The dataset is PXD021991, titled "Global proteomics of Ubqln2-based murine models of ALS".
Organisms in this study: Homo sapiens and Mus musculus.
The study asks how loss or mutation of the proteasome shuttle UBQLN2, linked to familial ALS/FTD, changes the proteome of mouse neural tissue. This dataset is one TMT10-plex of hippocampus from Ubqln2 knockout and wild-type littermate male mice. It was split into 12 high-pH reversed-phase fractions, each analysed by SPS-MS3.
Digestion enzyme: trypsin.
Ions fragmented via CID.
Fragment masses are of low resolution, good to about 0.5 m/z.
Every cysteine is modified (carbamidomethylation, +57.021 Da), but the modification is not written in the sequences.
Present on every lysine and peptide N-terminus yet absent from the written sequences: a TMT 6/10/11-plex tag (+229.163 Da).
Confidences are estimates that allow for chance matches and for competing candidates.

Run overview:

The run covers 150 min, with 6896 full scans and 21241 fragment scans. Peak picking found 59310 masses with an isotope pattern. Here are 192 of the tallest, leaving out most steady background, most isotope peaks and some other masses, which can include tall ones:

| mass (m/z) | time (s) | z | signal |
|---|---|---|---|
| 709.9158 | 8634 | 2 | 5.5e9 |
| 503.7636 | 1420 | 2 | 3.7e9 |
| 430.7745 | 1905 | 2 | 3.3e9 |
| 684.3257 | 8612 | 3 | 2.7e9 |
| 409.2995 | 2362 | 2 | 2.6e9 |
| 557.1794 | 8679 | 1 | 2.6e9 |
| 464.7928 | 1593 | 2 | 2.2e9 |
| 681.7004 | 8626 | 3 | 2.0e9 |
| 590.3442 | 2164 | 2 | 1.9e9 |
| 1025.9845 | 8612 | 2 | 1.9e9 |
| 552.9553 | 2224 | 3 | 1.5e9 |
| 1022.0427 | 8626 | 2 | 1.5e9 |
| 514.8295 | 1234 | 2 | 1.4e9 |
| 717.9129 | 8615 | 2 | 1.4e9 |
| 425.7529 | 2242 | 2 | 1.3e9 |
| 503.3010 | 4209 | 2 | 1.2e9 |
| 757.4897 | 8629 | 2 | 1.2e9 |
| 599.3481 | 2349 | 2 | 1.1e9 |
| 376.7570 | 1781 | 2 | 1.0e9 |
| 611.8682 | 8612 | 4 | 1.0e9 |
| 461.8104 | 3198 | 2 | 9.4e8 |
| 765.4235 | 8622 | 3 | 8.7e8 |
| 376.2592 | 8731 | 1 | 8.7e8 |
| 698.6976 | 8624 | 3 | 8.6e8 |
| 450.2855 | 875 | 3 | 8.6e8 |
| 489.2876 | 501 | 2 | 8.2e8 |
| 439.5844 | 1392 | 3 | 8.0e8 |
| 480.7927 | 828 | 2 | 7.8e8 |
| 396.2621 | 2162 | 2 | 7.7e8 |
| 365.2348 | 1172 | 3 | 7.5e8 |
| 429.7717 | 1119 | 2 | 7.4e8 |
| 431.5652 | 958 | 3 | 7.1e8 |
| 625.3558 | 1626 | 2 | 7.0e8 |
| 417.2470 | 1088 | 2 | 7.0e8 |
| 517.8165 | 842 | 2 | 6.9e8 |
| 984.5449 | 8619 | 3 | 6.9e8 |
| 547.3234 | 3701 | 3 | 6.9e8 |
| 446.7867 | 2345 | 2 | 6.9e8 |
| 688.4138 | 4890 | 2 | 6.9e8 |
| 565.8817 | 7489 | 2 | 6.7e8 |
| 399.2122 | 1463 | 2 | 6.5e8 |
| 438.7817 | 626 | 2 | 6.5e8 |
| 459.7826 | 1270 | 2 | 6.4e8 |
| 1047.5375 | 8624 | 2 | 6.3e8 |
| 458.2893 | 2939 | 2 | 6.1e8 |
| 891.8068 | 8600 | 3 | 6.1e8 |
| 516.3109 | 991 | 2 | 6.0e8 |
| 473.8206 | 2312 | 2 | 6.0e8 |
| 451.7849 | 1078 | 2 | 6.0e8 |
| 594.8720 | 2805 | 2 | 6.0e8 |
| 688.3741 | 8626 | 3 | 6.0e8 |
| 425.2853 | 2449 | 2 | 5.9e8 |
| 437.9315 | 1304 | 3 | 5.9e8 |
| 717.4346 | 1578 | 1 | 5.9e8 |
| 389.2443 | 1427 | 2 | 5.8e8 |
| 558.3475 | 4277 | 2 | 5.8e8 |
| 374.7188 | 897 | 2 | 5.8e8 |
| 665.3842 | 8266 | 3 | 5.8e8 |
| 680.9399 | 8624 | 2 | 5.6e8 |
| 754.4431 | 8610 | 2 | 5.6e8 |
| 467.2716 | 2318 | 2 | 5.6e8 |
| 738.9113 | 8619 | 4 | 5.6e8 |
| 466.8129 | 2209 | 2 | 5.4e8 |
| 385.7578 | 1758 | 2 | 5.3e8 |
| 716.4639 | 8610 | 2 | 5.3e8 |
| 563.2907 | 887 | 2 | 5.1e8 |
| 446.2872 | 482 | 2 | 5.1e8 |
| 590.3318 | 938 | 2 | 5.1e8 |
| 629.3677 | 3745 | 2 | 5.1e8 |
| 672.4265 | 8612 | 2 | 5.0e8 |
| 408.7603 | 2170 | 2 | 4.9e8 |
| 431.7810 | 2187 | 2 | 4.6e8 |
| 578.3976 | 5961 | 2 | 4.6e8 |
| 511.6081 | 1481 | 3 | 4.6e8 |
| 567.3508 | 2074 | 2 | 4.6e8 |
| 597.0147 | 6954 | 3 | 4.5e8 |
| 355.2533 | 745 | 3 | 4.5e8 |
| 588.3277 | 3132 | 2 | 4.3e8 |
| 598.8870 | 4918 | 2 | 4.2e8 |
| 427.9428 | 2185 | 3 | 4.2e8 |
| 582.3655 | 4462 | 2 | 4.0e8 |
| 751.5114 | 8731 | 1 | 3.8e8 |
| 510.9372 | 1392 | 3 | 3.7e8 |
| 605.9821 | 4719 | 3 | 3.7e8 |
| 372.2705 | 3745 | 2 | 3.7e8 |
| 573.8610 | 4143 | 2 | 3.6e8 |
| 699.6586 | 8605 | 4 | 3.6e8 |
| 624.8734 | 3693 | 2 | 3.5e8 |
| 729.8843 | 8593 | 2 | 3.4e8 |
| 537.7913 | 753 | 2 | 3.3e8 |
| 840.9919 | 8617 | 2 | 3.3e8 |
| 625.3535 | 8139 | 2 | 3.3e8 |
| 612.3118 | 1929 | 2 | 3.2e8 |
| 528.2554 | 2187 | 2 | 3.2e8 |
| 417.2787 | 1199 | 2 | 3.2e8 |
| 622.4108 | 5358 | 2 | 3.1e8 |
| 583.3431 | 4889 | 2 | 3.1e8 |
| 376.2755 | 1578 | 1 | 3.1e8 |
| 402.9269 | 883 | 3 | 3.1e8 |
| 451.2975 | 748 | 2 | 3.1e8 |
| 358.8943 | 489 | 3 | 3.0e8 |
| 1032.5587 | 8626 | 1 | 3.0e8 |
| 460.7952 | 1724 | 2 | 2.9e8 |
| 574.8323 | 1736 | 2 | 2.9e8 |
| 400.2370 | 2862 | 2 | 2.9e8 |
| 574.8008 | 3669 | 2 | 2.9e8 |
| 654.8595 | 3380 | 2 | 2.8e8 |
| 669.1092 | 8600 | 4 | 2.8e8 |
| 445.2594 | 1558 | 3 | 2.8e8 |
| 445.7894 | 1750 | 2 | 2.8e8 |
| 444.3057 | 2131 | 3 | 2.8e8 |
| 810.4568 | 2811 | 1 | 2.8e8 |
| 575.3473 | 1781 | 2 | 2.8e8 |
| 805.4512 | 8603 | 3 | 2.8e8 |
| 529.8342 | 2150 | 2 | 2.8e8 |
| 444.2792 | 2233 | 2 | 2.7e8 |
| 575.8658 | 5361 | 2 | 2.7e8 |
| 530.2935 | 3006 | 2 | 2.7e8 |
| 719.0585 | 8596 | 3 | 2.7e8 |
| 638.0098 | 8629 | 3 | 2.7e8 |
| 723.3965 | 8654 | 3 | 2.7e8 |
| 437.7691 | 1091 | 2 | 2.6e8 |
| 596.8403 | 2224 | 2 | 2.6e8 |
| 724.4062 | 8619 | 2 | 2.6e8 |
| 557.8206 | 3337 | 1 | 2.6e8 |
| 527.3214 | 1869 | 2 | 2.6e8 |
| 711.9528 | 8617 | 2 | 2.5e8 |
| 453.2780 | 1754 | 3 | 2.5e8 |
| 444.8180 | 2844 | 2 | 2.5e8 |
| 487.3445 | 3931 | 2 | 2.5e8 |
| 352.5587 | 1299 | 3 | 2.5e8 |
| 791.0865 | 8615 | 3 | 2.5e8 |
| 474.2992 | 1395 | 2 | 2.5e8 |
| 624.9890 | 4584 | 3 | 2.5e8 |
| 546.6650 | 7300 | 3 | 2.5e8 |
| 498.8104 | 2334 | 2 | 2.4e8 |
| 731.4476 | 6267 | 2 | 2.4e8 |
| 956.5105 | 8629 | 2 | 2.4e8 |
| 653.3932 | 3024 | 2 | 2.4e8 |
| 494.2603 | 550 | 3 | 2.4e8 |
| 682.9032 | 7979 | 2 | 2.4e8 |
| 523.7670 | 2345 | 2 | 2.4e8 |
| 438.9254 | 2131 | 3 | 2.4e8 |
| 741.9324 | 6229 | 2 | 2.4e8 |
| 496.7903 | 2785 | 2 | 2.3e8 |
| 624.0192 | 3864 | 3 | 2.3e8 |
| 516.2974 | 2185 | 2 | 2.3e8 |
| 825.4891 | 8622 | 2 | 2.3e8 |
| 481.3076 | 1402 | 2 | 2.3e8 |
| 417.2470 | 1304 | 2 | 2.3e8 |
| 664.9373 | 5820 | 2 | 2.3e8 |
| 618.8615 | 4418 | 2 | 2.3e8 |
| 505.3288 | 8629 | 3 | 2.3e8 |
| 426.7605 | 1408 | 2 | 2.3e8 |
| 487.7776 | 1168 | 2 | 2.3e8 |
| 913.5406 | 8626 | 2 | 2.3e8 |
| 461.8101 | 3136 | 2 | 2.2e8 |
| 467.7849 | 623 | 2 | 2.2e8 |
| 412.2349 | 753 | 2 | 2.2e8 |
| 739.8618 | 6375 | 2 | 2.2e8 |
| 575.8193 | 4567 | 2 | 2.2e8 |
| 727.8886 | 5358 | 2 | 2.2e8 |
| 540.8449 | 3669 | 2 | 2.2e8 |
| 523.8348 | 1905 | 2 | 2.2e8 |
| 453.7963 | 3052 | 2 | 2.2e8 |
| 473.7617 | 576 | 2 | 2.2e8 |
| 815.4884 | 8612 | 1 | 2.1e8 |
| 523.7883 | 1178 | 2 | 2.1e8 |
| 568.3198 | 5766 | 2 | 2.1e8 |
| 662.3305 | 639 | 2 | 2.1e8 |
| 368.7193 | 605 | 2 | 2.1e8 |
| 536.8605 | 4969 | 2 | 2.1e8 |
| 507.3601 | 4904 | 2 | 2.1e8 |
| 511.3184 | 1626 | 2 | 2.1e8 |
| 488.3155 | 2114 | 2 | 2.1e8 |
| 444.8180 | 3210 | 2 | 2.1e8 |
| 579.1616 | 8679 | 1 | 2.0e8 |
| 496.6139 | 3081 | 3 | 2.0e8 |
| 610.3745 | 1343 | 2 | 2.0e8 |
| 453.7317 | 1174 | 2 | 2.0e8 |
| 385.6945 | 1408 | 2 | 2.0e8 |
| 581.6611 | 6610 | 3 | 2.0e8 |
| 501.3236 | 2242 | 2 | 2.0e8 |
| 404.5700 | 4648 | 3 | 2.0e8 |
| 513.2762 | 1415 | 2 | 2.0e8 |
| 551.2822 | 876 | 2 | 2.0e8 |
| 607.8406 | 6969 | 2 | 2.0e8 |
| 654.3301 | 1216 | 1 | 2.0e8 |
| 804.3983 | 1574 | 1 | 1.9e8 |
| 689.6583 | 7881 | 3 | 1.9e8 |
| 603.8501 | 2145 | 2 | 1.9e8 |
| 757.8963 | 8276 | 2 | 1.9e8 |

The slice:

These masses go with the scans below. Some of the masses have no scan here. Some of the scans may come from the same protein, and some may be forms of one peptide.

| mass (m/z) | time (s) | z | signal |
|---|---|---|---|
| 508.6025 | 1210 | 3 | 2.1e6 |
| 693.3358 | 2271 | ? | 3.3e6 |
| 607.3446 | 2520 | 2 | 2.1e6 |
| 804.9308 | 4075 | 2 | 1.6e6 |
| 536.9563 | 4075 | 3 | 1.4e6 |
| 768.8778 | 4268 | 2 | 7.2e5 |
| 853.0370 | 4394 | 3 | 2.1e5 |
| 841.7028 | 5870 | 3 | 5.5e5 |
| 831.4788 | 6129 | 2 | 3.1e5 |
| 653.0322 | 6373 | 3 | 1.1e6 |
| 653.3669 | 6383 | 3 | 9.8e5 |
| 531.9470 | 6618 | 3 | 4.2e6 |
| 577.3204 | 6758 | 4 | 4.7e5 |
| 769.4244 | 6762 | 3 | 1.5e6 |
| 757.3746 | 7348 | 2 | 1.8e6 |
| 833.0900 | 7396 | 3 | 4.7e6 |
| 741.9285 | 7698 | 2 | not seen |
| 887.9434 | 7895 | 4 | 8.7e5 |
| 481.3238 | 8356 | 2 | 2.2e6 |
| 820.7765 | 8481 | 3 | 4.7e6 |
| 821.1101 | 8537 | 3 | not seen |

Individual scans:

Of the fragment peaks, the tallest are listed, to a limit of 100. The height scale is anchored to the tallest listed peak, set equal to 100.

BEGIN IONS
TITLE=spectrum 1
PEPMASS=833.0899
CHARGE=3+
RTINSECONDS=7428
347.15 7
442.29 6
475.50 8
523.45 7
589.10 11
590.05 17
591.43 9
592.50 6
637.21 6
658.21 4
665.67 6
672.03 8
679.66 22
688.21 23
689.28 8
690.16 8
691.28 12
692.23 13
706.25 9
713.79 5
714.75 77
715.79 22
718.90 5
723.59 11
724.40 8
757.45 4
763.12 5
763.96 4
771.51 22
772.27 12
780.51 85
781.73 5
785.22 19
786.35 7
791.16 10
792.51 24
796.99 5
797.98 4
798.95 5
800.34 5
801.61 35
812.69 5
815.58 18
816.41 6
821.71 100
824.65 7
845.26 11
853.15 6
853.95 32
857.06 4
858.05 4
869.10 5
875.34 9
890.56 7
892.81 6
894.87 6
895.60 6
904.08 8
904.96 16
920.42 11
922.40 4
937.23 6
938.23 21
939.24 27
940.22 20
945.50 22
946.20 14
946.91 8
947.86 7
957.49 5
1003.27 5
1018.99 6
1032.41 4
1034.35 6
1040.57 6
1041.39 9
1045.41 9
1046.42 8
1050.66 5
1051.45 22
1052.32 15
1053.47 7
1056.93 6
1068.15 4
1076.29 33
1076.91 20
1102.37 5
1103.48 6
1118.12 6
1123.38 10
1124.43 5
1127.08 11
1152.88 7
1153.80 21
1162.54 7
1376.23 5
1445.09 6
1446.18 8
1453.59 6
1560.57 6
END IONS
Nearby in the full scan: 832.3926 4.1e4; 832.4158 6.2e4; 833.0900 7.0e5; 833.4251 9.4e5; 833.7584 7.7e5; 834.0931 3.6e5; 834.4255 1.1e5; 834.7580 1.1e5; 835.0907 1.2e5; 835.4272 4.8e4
Top hit: IVNDNPYGNGTAIFTTN[Deamidated]GATAR
ID confidence: moderate
Runners-up: IVNDNPYGN[Deamidated]GTAIFTTNGATAR, very low
Positional isomers that this scan does not fully resolve.
From: Methylmalonate-semialdehyde/malonate-semialdehyde dehydrogenase [acylating], mitochondrial (Aldh6a1, Q9EQ20)
Ions assigned, assuming the first:
m/z 714.75: b12-H2O++ or b12-NH3++
m/z 1076.29: b19++
m/z 939.24: y9
m/z 688.21: b11++
m/z 945.50: b16-H2O++
m/z 940.22: y9 iso1
m/z 785.22: b5
m/z 590.05: y6
m/z 904.96: y18-H2O++
m/z 1052.32: y10
m/z 691.28: y7
m/z 723.59: b12++
m/z 1123.38: y11
m/z 1045.41: b7
m/z 904.08: b15++
m/z 786.35: b5 iso1
m/z 347.15: y3
m/z 1053.47: y10 iso1
m/z 442.29: b2
m/z 1034.35: y10-H2O
m/z 1102.37: b8
m/z 1124.43: y11 iso1

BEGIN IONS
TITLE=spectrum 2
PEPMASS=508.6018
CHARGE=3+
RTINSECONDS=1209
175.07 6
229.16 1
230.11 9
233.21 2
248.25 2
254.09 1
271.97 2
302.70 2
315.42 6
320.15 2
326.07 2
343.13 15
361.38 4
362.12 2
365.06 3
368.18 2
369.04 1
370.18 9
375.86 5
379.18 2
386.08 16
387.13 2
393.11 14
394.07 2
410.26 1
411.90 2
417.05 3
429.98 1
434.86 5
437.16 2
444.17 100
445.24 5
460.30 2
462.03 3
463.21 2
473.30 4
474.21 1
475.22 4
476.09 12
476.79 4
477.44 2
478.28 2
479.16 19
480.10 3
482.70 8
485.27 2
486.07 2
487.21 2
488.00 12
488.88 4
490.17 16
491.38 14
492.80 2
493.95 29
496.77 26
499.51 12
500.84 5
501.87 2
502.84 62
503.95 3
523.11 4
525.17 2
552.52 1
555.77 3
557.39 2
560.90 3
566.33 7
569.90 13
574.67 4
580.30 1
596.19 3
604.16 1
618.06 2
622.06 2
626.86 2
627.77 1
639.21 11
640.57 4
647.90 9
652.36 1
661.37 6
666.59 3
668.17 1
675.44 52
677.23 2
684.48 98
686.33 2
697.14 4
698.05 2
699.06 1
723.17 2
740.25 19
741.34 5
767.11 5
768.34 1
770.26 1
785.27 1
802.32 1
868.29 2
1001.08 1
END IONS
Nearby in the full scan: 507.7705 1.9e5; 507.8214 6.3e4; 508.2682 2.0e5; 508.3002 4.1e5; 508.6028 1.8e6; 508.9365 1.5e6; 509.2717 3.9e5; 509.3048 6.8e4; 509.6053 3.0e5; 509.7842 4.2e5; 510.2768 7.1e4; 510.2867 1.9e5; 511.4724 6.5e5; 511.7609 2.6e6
Top hit: YNPYTNRPNR
ID confidence: very high
From: Nuclear RNA export factor 1 (Nxf1, Q99JX7)
Ions assigned:
m/z 502.84: prec-H2O+++
m/z 675.44: b9++
m/z 740.25: y6-NH3
m/z 479.16: a2
m/z 490.17: b2-NH3
m/z 386.08: y3
m/z 393.11: b1
m/z 569.90: b7++
m/z 639.21: y5-NH3
m/z 370.18: y6-H2O++
m/z 566.33: y9++
m/z 175.07: y1
m/z 741.34: y6-NH3 iso1
m/z 365.06: a1
m/z 525.17: y4-NH3
m/z 868.29: b5
m/z 394.07: b1 iso1
m/z 387.13: y3 iso1

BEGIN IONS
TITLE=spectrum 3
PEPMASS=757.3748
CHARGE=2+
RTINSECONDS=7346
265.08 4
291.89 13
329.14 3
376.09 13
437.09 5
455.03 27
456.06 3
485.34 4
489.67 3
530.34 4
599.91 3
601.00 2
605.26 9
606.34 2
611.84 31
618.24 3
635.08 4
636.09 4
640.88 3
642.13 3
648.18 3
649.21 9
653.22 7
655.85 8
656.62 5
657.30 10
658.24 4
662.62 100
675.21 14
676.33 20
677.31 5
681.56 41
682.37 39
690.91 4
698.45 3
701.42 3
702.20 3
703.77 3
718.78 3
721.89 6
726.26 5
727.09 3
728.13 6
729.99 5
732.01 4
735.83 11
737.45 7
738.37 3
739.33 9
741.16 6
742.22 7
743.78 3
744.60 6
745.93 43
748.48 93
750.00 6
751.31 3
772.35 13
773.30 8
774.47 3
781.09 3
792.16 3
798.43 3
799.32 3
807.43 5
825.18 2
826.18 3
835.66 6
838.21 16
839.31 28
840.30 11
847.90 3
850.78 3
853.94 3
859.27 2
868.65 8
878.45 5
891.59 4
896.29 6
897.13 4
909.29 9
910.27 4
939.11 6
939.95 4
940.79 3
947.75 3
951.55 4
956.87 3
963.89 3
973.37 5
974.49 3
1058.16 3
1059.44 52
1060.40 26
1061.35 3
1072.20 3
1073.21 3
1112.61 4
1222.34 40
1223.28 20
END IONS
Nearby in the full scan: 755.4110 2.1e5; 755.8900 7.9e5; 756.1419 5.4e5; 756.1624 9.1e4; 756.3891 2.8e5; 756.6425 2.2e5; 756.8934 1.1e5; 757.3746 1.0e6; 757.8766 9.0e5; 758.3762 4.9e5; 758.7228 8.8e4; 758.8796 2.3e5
Top hit: VLYAYGYYTGD
ID confidence: very high
From: Glutathione S-transferase 3, mitochondrial (Mgst3, Q9CPU4)
Ions assigned:
m/z 748.48: prec-H2O++
m/z 1059.44: b7
m/z 1222.34: b8
m/z 839.31: b5
m/z 455.03: y4
m/z 1060.40: b7 iso1
m/z 1223.28: b8 iso1
m/z 676.33: b4
m/z 838.21: y7
m/z 675.21: y6
m/z 291.89: y3
m/z 840.30: b5 iso1
m/z 605.26: b3
m/z 909.29: y8
m/z 896.29: b6
m/z 878.45: b6-H2O
m/z 677.31: b4 iso1
m/z 437.09: y4-H2O
m/z 910.27: y8 iso1
m/z 897.13: b6 iso1
m/z 456.06: y4 iso1
m/z 329.14: b1
m/z 606.34: b3 iso1

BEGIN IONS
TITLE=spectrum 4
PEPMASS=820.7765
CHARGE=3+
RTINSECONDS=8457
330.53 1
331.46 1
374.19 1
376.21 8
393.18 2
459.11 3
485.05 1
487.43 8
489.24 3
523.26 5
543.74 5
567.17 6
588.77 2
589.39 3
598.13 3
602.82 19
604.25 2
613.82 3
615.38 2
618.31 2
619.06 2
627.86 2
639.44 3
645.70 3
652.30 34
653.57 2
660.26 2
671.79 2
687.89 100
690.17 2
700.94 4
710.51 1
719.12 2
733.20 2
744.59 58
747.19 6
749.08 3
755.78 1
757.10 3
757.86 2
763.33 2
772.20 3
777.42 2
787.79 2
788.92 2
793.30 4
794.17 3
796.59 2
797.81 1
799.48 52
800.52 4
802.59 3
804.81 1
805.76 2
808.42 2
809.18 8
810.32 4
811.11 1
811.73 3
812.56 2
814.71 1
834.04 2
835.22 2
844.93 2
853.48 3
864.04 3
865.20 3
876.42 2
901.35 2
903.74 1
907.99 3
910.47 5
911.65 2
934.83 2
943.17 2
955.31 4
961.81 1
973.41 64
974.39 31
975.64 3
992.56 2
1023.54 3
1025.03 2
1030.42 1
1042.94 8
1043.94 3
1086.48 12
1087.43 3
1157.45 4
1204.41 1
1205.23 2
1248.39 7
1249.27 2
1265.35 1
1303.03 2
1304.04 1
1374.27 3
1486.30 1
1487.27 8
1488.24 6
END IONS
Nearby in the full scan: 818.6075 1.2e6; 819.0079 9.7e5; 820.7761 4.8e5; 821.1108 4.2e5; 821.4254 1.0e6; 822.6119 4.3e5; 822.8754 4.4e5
Top hit: LTESSDEAAAVALPEEELK
ID confidence: very high
From: a variant or close relative of Rab3 GTPase-activating protein catalytic subunit (Rab3gap1, Q80UJ7)
Ions assigned:
m/z 687.89: b12++
m/z 973.41: y6
m/z 744.59: b13++
m/z 799.48: y13++
m/z 652.30: b11++
m/z 974.39: y6 iso1
m/z 602.82: b10++
m/z 1086.48: y7
m/z 376.21: y1
m/z 1042.94: b18++
m/z 567.17: b9++
m/z 543.74: y7++
m/z 955.31: y6-H2O
m/z 1157.45: y8
m/z 1087.43: y7 iso1
m/z 489.24: y2

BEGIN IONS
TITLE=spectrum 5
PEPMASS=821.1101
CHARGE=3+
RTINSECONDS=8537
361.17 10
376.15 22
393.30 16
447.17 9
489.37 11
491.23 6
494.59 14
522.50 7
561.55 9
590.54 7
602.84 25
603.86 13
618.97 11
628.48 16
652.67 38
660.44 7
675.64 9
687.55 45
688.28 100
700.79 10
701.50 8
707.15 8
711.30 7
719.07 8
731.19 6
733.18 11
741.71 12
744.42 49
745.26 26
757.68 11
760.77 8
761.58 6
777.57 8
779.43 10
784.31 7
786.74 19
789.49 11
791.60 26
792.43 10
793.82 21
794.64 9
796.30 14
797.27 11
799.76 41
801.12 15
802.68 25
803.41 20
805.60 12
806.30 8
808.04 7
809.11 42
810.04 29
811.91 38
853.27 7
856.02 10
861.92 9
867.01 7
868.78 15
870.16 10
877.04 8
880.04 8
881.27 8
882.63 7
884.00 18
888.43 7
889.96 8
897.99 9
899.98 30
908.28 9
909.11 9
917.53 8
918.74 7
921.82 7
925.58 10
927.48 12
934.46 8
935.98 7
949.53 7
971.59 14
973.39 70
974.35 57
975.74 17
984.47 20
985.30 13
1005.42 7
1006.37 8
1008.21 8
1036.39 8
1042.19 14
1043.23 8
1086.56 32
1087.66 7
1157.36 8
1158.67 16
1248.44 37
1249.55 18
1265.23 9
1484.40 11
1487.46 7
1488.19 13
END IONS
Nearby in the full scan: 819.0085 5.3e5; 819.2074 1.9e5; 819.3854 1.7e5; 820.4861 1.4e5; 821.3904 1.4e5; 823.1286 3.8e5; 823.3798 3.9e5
Top hit: LTESSDEAAAVALPEEELK as its M+1 isotope
ID confidence: moderate
From: a variant or close relative of Rab3 GTPase-activating protein catalytic subunit (Rab3gap1, Q80UJ7), if the peptide is right
Ions assigned:
m/z 688.28: b12++
m/z 973.39: y6
m/z 744.42: b13++
m/z 799.76: y13++
m/z 652.67: b11++
m/z 1086.56: y7
m/z 602.84: b10++
m/z 376.15: y1
m/z 489.37: y2
m/z 921.82: b16++
m/z 660.44: b4
m/z 1087.66: y7 iso1

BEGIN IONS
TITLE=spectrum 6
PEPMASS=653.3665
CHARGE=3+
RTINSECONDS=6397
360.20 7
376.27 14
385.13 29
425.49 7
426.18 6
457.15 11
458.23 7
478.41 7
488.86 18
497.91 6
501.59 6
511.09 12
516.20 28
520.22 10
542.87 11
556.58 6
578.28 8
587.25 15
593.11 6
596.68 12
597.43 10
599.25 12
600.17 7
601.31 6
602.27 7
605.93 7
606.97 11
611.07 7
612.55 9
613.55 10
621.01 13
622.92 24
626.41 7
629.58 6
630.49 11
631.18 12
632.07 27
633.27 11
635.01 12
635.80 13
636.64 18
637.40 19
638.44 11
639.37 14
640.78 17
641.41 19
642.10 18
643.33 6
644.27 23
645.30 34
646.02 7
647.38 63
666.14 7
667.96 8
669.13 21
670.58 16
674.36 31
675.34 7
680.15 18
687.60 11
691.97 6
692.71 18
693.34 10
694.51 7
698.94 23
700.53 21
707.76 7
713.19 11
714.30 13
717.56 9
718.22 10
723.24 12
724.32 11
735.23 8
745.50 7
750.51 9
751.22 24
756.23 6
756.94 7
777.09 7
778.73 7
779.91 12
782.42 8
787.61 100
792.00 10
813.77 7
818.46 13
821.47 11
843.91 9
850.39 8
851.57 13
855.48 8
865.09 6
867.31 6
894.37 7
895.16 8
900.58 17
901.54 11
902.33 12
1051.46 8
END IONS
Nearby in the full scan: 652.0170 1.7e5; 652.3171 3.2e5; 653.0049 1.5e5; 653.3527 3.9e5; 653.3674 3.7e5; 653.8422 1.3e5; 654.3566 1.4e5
Top hit: NLPGPGQTLHN[Deamidated]VDLPR
ID confidence: low
Runners-up: NLPGPGQTLHNVDLPR as its M+1 isotope, very low
The 1 Da shift has two readings: isotope or deamidation.
From: Microtubule-associated serine/threonine-protein kinase 4 (Mast4, Q811L6), if the peptide is right
Ions assigned, assuming the first:
m/z 787.61: b13++
m/z 647.38: prec-H2O+++
m/z 674.36: y12++
m/z 385.13: y3
m/z 622.92: b10++
m/z 851.57: y7
m/z 714.30: y6
m/z 599.25: y5
m/z 457.15: b2
m/z 843.91: b14++
m/z 497.91: b8++

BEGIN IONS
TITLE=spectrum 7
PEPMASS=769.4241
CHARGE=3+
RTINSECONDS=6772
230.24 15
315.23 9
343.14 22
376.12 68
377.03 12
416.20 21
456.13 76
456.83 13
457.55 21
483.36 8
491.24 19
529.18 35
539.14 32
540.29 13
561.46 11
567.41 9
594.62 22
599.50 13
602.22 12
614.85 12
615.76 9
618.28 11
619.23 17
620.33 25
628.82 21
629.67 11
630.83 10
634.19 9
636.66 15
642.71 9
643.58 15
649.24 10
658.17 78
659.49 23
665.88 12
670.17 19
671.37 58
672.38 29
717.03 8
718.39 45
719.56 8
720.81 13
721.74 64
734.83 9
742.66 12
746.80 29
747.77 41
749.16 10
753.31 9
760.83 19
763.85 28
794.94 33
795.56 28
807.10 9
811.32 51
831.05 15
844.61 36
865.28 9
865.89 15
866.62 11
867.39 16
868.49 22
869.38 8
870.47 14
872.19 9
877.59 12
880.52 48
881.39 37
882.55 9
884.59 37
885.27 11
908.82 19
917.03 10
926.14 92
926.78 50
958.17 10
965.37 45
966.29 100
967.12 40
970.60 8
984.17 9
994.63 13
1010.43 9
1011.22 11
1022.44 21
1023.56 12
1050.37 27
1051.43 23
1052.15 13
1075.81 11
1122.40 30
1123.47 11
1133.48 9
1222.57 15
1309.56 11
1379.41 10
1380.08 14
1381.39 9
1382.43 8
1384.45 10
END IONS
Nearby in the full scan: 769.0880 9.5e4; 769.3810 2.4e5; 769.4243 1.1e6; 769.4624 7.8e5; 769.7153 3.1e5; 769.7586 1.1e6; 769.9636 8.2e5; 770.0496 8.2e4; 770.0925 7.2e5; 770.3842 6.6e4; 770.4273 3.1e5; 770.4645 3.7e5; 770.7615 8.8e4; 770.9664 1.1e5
Top hit: LLPPDAEGPHGQFVQDK
ID confidence: very high
From: Carbonyl reductase [NADPH] 1 (Cbr1, P48758)
Ions assigned:
m/z 966.29: b16++
m/z 926.14: y15++
m/z 456.13: b2
m/z 376.12: y1
m/z 721.74: b12++
m/z 671.37: y10++
m/z 718.39: y4
m/z 965.37: b7
m/z 844.61: b14++
m/z 794.94: b13++
m/z 1050.37: y7
m/z 1051.43: y7 iso1
m/z 343.14: b1
m/z 628.82: b10++
m/z 1022.44: b8
m/z 491.24: y2
m/z 619.23: y3
m/z 1023.56: b8 iso1
m/z 602.22: y3-NH3
m/z 377.03: y1 iso1
m/z 877.59: y14++
m/z 642.71: y9++
m/z 865.28: y5
m/z 719.56: y4 iso1

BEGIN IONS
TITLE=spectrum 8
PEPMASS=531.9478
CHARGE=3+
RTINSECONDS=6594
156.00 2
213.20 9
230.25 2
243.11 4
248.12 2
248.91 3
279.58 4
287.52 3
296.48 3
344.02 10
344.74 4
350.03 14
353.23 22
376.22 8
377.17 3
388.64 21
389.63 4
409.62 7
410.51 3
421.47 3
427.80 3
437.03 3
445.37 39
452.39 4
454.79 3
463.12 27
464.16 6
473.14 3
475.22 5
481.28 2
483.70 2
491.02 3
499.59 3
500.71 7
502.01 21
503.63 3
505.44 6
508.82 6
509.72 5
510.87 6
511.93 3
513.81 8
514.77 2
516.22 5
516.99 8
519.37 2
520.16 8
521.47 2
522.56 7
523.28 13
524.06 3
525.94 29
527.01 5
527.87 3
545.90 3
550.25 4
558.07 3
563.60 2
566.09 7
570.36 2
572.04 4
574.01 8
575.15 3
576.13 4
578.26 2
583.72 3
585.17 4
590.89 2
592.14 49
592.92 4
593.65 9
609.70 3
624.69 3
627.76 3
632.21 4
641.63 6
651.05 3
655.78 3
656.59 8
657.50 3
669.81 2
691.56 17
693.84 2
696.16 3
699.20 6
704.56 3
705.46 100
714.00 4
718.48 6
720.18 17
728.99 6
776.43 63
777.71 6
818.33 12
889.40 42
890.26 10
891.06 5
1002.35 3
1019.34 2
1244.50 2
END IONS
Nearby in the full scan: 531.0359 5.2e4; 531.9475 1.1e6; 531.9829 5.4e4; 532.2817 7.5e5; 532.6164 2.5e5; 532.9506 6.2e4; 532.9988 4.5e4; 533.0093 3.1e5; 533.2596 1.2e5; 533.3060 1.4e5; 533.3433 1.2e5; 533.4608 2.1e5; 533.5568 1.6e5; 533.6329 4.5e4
Top hit: M[Oxidation]VNDAEPDTK
ID confidence: very low
Runners-up: M[Oxidation]VNDAPEDTK, very low
The peaks leave doubt about the order of one residue pair.
From: ATP-dependent RNA helicase DDX18 (DDX18, Q9NVP1, Homo sapiens), if the peptide is right
Ions assigned, assuming the first:
m/z 705.46: b4
m/z 776.43: b5
m/z 592.14: y3
m/z 889.40: y6
m/z 445.37: y6++
m/z 525.94: prec-H2O+++
m/z 353.23: b4++
m/z 502.01: b7++
m/z 388.64: b5++
m/z 818.33: y5
m/z 890.26: y6 iso1
m/z 376.22: y1
m/z 1002.35: b7

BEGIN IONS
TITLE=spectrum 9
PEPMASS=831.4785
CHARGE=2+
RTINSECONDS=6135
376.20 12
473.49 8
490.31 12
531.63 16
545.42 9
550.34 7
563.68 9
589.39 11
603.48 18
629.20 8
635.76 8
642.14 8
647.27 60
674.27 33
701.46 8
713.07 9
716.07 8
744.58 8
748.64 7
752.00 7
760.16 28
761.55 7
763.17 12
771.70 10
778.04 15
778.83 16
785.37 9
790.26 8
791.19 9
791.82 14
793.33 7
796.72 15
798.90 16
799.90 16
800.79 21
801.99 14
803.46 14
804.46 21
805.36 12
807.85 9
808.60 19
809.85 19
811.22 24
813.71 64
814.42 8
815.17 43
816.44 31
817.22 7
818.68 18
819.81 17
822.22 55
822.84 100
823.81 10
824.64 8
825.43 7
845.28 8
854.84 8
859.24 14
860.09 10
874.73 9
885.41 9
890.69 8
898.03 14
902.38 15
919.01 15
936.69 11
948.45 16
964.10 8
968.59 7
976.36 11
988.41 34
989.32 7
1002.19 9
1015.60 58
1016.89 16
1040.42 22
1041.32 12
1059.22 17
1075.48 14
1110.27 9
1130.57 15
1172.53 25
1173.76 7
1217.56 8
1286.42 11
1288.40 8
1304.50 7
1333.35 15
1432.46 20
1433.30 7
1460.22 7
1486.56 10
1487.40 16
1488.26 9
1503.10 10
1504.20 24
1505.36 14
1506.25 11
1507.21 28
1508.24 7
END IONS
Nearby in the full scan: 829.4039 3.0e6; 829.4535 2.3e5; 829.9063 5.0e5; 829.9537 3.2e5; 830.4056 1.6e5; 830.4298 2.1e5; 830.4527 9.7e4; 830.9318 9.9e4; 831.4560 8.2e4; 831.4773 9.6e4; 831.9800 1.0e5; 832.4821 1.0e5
Top hit: TNSDIVEALNK
ID confidence: very high
From: Myocyte-specific enhancer factor 2A (MEF2A, Q02078, Homo sapiens) (or a close relative)
Ions assigned:
m/z 822.84: prec-H2O++
m/z 647.27: b4
m/z 1015.60: y7
m/z 988.41: b7
m/z 674.27: y4
m/z 760.16: b5
m/z 1172.53: b9
m/z 603.48: y3
m/z 902.38: y6
m/z 1130.57: y8
m/z 803.46: y5
m/z 859.24: b6
m/z 490.31: y2
m/z 376.20: y1
m/z 1286.42: b10
m/z 860.09: b6 iso1
m/z 785.37: y5-H2O
m/z 885.41: y6-NH3
m/z 1217.56: y9
m/z 629.20: b4-H2O
m/z 989.32: b7 iso1

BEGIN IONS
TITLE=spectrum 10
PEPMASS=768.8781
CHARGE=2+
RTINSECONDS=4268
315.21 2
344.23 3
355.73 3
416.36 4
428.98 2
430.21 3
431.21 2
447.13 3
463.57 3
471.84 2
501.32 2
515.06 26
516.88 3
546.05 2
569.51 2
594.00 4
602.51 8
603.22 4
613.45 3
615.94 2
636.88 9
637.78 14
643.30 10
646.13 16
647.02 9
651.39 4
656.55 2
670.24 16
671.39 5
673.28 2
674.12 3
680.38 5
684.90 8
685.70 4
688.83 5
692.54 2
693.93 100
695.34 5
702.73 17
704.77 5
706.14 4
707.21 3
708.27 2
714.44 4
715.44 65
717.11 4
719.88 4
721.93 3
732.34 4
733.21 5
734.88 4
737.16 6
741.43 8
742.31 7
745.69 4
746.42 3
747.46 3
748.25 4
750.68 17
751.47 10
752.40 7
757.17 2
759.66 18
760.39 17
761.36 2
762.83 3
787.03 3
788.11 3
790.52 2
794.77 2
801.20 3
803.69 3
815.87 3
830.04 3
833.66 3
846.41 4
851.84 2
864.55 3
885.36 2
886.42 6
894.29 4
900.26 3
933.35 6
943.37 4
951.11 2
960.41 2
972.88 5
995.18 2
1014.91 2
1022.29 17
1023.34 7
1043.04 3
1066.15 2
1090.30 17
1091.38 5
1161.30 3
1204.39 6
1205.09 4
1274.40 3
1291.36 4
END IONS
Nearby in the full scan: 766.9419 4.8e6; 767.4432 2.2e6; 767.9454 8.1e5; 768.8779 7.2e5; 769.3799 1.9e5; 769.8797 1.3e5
Top hit: DAVQQDGFNSLN
ID confidence: very high
From: Serine/threonine-protein phosphatase 2B catalytic subunit beta isoform (Ppp3cb, P48453)
Ions assigned:
m/z 515.06: b3
m/z 759.66: prec-H2O++
m/z 1090.30: b8
m/z 1022.29: y9
m/z 643.30: b4
m/z 1023.34: y9 iso1
m/z 886.42: b6
m/z 1204.39: b9
m/z 1091.38: b8 iso1
m/z 1291.36: b10
m/z 748.25: y7-H2O
m/z 894.29: y8
m/z 943.37: b7
m/z 447.13: y4
m/z 1274.40: b10-NH3

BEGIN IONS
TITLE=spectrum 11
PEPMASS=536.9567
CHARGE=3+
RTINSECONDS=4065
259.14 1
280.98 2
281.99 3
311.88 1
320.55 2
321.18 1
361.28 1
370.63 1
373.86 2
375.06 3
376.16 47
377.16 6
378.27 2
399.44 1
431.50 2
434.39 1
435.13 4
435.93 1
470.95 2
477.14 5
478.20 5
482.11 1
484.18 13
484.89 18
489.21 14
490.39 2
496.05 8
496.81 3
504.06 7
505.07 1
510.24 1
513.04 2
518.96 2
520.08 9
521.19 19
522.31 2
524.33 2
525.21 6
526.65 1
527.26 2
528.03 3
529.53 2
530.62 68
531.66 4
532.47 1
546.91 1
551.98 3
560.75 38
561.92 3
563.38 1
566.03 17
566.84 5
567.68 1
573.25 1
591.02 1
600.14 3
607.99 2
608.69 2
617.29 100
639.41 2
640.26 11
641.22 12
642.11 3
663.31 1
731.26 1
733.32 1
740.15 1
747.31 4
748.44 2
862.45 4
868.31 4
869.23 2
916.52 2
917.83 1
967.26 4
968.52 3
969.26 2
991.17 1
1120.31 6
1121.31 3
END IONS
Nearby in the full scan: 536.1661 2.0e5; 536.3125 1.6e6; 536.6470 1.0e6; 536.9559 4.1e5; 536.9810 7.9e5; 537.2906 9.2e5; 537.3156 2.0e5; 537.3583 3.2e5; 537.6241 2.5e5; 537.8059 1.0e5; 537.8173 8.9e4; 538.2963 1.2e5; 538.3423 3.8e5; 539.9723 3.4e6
Top hit: YGAPEDEELK
ID confidence: high
From: Tubulin-specific chaperone E (Tbce, Q8CIV8)
Ions assigned:
m/z 617.29: b9++
m/z 530.62: prec-H2O+++
m/z 376.16: y1
m/z 560.75: b8++
m/z 521.19: b3
m/z 489.21: y2
m/z 496.05: b7++ or y6++
m/z 1120.31: b8
m/z 377.16: y1 iso1
m/z 1121.31: b8 iso1
m/z 522.31: b3 iso1
m/z 490.39: y2 iso1

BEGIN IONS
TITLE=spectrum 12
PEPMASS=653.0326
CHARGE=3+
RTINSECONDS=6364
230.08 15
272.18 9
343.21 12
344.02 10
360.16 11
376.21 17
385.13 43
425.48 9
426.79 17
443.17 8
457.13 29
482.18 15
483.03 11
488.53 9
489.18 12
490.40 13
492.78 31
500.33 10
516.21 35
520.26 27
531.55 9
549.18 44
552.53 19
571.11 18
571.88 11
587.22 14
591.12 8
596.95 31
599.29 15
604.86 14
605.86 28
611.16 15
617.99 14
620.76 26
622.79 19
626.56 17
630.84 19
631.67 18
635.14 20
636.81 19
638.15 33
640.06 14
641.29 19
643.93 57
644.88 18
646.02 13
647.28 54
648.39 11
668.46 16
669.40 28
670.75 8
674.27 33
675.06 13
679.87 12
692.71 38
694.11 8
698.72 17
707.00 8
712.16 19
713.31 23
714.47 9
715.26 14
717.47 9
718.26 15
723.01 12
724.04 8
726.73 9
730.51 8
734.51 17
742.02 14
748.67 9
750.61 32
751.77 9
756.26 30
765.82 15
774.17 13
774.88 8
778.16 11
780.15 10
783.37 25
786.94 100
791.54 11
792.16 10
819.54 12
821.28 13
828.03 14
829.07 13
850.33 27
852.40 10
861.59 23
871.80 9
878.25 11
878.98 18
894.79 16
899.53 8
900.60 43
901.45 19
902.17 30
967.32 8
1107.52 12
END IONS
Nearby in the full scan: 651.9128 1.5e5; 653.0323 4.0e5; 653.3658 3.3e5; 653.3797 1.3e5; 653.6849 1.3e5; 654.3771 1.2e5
Top hit: NLPGPGQTLHNVDLPR
ID confidence: very high
From: Microtubule-associated serine/threonine-protein kinase 4 (Mast4, Q811L6)
Ions assigned:
m/z 786.94: b13++
m/z 647.28: prec-H2O+++
m/z 385.13: y3
m/z 674.27: y12++
m/z 750.61: y14++
m/z 596.95: y10++
m/z 457.13: b2
m/z 850.33: y7
m/z 713.31: y6
m/z 622.79: b10++
m/z 599.29: y5
m/z 611.16: b4
m/z 482.18: y8++ or y4-H2O
m/z 1107.52: b9
m/z 679.87: b11++
m/z 500.33: y4
m/z 272.18: y2
m/z 714.47: y6 iso1
m/z 670.75: b11-H2O++

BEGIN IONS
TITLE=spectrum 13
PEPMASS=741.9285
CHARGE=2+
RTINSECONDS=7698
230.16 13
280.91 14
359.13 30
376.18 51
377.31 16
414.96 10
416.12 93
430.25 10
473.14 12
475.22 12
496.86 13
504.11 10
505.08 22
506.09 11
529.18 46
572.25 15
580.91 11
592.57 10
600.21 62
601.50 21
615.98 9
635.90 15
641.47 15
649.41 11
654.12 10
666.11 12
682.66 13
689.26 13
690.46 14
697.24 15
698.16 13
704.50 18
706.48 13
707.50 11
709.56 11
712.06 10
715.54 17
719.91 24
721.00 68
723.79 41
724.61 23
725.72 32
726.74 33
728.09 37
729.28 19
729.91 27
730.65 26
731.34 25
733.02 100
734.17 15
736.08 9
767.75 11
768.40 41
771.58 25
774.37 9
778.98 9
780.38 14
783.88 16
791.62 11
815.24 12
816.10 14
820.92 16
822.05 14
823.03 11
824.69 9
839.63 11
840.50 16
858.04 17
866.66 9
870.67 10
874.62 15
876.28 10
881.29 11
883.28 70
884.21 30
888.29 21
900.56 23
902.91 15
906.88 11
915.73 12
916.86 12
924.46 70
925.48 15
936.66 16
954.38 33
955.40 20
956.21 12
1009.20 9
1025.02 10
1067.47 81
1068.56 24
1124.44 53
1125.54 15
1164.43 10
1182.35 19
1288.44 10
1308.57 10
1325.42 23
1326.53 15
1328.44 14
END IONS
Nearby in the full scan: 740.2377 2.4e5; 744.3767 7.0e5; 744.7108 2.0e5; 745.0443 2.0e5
Top hit: ADLAPALQDLAR
ID confidence: very high
From: Spermatogenesis-associated protein 2-like protein (Spata2l, Q8BNN1)
Ions assigned:
m/z 733.02: prec-H2O++
m/z 416.12: b2
m/z 1067.47: y10
m/z 883.28: y8
m/z 600.21: b4
m/z 1124.44: b9
m/z 529.18: b3
m/z 768.40: b6
m/z 954.38: y9
m/z 884.21: y8 iso1
m/z 359.13: y3
m/z 1068.56: y10 iso1
m/z 955.40: y9 iso1
m/z 572.25: a4
m/z 697.24: b5
m/z 1125.54: b9 iso1
m/z 1308.57: b11

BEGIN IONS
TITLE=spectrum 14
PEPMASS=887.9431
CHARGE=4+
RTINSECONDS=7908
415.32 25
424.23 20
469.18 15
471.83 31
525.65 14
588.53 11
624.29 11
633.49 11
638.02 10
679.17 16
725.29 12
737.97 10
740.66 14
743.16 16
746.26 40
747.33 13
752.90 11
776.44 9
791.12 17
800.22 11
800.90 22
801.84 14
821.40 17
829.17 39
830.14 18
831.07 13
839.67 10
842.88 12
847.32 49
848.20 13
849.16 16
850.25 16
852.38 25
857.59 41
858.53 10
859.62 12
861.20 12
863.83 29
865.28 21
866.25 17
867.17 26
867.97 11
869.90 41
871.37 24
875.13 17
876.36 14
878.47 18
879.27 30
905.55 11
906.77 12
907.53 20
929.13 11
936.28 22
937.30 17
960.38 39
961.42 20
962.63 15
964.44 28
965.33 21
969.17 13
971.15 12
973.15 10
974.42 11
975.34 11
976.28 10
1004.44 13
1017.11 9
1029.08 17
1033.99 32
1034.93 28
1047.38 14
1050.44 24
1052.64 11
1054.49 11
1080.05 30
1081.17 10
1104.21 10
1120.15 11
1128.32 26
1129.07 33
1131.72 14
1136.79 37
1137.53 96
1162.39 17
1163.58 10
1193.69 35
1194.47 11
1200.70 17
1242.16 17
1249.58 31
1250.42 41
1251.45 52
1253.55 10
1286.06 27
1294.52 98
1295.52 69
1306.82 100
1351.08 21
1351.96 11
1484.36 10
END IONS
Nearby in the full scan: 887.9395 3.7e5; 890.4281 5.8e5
Top hit: SNSDITISDIDTEDVLDQHAVNPNTGAALHR as its M+1 isotope
ID confidence: very high
From: Signal-induced proliferation-associated 1-like protein 2 (Sipa1l2, Q80TE4)
Ions assigned:
m/z 1306.82: b22++
m/z 1294.52: y24++
m/z 1137.53: y21++
m/z 1251.45: y23++
m/z 847.32: b6
m/z 857.59: y16++
m/z 746.26: b5
m/z 960.38: b7
m/z 1193.69: y22++
m/z 1249.58: b21++
m/z 964.44: y18++
m/z 1050.44: y10
m/z 936.28: y9
m/z 800.90: y15++
m/z 1351.08: y25++
m/z 961.42: b7 iso1
m/z 1162.39: b9
m/z 1029.08: y19++
m/z 937.30: y9 iso1
m/z 1047.38: b8
m/z 848.20: b6 iso1
m/z 747.33: b5 iso1
m/z 725.29: y7
m/z 624.29: y6
m/z 974.42: b16++
m/z 1163.58: b9 iso1

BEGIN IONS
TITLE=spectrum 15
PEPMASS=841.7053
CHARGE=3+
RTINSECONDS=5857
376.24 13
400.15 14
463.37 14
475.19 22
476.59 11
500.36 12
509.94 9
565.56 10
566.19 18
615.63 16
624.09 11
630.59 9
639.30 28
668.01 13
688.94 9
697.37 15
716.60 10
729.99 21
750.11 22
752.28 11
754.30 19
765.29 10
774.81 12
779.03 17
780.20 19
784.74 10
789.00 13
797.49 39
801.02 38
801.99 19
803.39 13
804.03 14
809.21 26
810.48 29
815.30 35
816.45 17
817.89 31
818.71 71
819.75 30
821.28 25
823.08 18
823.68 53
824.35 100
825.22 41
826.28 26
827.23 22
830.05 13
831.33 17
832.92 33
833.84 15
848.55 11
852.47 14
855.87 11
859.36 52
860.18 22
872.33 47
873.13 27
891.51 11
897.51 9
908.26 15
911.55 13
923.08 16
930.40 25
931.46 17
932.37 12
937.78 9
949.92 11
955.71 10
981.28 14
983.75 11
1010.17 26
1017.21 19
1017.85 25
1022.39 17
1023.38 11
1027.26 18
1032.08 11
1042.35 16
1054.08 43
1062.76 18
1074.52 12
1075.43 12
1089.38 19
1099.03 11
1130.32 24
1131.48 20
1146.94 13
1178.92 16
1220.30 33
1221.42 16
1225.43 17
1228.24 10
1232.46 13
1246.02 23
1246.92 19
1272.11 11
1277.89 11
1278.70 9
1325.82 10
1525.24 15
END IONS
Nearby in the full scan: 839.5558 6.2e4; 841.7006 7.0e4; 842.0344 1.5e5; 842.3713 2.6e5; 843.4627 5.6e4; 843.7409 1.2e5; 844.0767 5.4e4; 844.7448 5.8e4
Top hit: NMPGDSADLFGDGSAEDGSAAN[Ammonia-loss]GR
ID confidence: very low
From: Caytaxin (Atcay, Q8BHE3), if the peptide is right
Ions assigned:
m/z 859.36: y9
m/z 797.49: b14++
m/z 832.92: b15++
m/z 930.40: y10
m/z 860.18: y9 iso1
m/z 475.19: b2
m/z 754.30: y16++ or b13++
m/z 1062.76: b20++
m/z 1027.26: b19++
m/z 931.46: y10 iso1
m/z 831.33: b6
m/z 697.37: y15++
m/z 400.15: y4
m/z 1074.52: y12
m/z 983.75: b18++
m/z 624.09: y14++
m/z 897.51: b16++

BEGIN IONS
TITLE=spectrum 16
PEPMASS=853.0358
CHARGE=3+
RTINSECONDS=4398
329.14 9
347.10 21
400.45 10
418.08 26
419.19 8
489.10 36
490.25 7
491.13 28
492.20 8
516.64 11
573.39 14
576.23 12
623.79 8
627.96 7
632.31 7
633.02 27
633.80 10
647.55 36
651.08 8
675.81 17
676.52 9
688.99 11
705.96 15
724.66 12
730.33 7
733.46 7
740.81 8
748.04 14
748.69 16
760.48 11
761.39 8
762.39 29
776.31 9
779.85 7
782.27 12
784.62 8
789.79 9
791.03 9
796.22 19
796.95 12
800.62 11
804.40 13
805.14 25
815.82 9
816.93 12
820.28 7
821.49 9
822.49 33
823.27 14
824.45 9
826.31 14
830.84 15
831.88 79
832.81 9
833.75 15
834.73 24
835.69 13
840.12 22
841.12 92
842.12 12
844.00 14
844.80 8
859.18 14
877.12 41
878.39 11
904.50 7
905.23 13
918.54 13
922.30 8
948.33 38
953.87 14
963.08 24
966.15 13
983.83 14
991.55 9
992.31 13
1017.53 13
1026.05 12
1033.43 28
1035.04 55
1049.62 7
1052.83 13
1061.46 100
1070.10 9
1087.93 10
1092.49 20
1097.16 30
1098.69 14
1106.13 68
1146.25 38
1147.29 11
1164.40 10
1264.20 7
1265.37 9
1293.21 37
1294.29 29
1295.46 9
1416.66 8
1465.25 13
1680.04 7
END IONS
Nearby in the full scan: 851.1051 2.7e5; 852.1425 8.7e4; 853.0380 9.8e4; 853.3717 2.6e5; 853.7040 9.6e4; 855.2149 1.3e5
Top hit: NM[Oxidation]PGDSADLFGDGSAEDGSAAN[Deamidated]GR
ID confidence: moderate
Runners-up: NMP[Oxidation]GDSADLFGDGSAEDGSAAN[Deamidated]GR, very low
Positional isomers that this scan does not fully resolve.
From: Caytaxin (Atcay, Q8BHE3)
Ions assigned, assuming the first:
m/z 1061.46: b20-H2O++
m/z 841.12: b15++
m/z 831.88: b15-H2O++
m/z 1106.13: b21++
m/z 1035.04: b19++
m/z 877.12: y9
m/z 948.33: y10
m/z 1146.25: b9
m/z 1293.21: b10
m/z 489.10: y5
m/z 1097.16: b21-H2O++
m/z 1294.29: b10 iso1
m/z 1033.43: b8
m/z 491.13: b2
m/z 633.02: y7 or y14++
m/z 418.08: y4
m/z 805.14: b14++
m/z 963.08: b17++
m/z 347.10: y3
m/z 1092.49: y12
m/z 748.04: y8
m/z 859.18: y9-H2O
m/z 953.87: b17-H2O++
m/z 905.23: b16++
m/z 576.23: y6
m/z 1147.29: b9 iso1
m/z 991.55: b18++
m/z 492.20: b2 iso1
m/z 419.19: y4 iso1
m/z 820.28: y17++
m/z 490.25: y5 iso1
m/z 1264.20: y14
m/z 730.33: y8-H2O
m/z 733.46: b12++

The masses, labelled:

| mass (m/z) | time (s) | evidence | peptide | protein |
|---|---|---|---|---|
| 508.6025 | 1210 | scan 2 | YNPYTNRPNR | Nxf1 |
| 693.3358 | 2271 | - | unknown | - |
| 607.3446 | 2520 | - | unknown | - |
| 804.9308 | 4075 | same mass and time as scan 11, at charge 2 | YGAPEDEELK | Tbce |
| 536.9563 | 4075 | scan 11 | YGAPEDEELK | Tbce |
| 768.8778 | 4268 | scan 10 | DAVQQDGFNSLN | Ppp3cb |
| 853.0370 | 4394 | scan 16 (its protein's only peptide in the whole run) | NM[Oxidation]PGDSADLFGDGSAEDGSAAN[Deamidated]GR (site uncertain) | Atcay (rests on one peptide) |
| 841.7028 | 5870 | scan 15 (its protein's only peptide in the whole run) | NMPGDSADLFGDGSAEDGSAAN[Ammonia-loss]GR (only a guess) | Atcay, if the peptide is right (rests on one peptide) |
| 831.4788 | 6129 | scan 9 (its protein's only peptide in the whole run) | TNSDIVEALNK | MEF2A (or a close relative) (rests on one peptide) |
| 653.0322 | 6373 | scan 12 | NLPGPGQTLHNVDLPR | Mast4 |
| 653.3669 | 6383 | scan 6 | NLPGPGQTLHN[Deamidated]VDLPR (only a guess) | Mast4, if the peptide is right |
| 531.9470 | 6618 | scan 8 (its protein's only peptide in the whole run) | M[Oxidation]VNDAEPDTK (only a guess) | DDX18, if the peptide is right (rests on one peptide) |
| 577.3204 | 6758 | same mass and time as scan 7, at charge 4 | LLPPDAEGPHGQFVQDK | Cbr1 |
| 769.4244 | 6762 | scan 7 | LLPPDAEGPHGQFVQDK | Cbr1 |
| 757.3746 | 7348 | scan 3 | VLYAYGYYTGD | Mgst3 |
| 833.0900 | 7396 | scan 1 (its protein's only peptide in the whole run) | IVNDNPYGNGTAIFTTN[Deamidated]GATAR (site uncertain) | Aldh6a1 (rests on one peptide) |
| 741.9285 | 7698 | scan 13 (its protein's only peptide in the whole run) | ADLAPALQDLAR | Spata2l (rests on one peptide) |
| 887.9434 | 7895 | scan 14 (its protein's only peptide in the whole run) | SNSDITISDIDTEDVLDQHAVNPNTGAALHR as its M+1 isotope | Sipa1l2 (rests on one peptide) |
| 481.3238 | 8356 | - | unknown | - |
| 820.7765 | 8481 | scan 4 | LTESSDEAAAVALPEEELK | a variant or close relative of Rab3gap1 |
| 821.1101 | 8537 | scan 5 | LTESSDEAAAVALPEEELK as its M+1 isotope (uncertain) | a variant or close relative of Rab3gap1, if the peptide is right |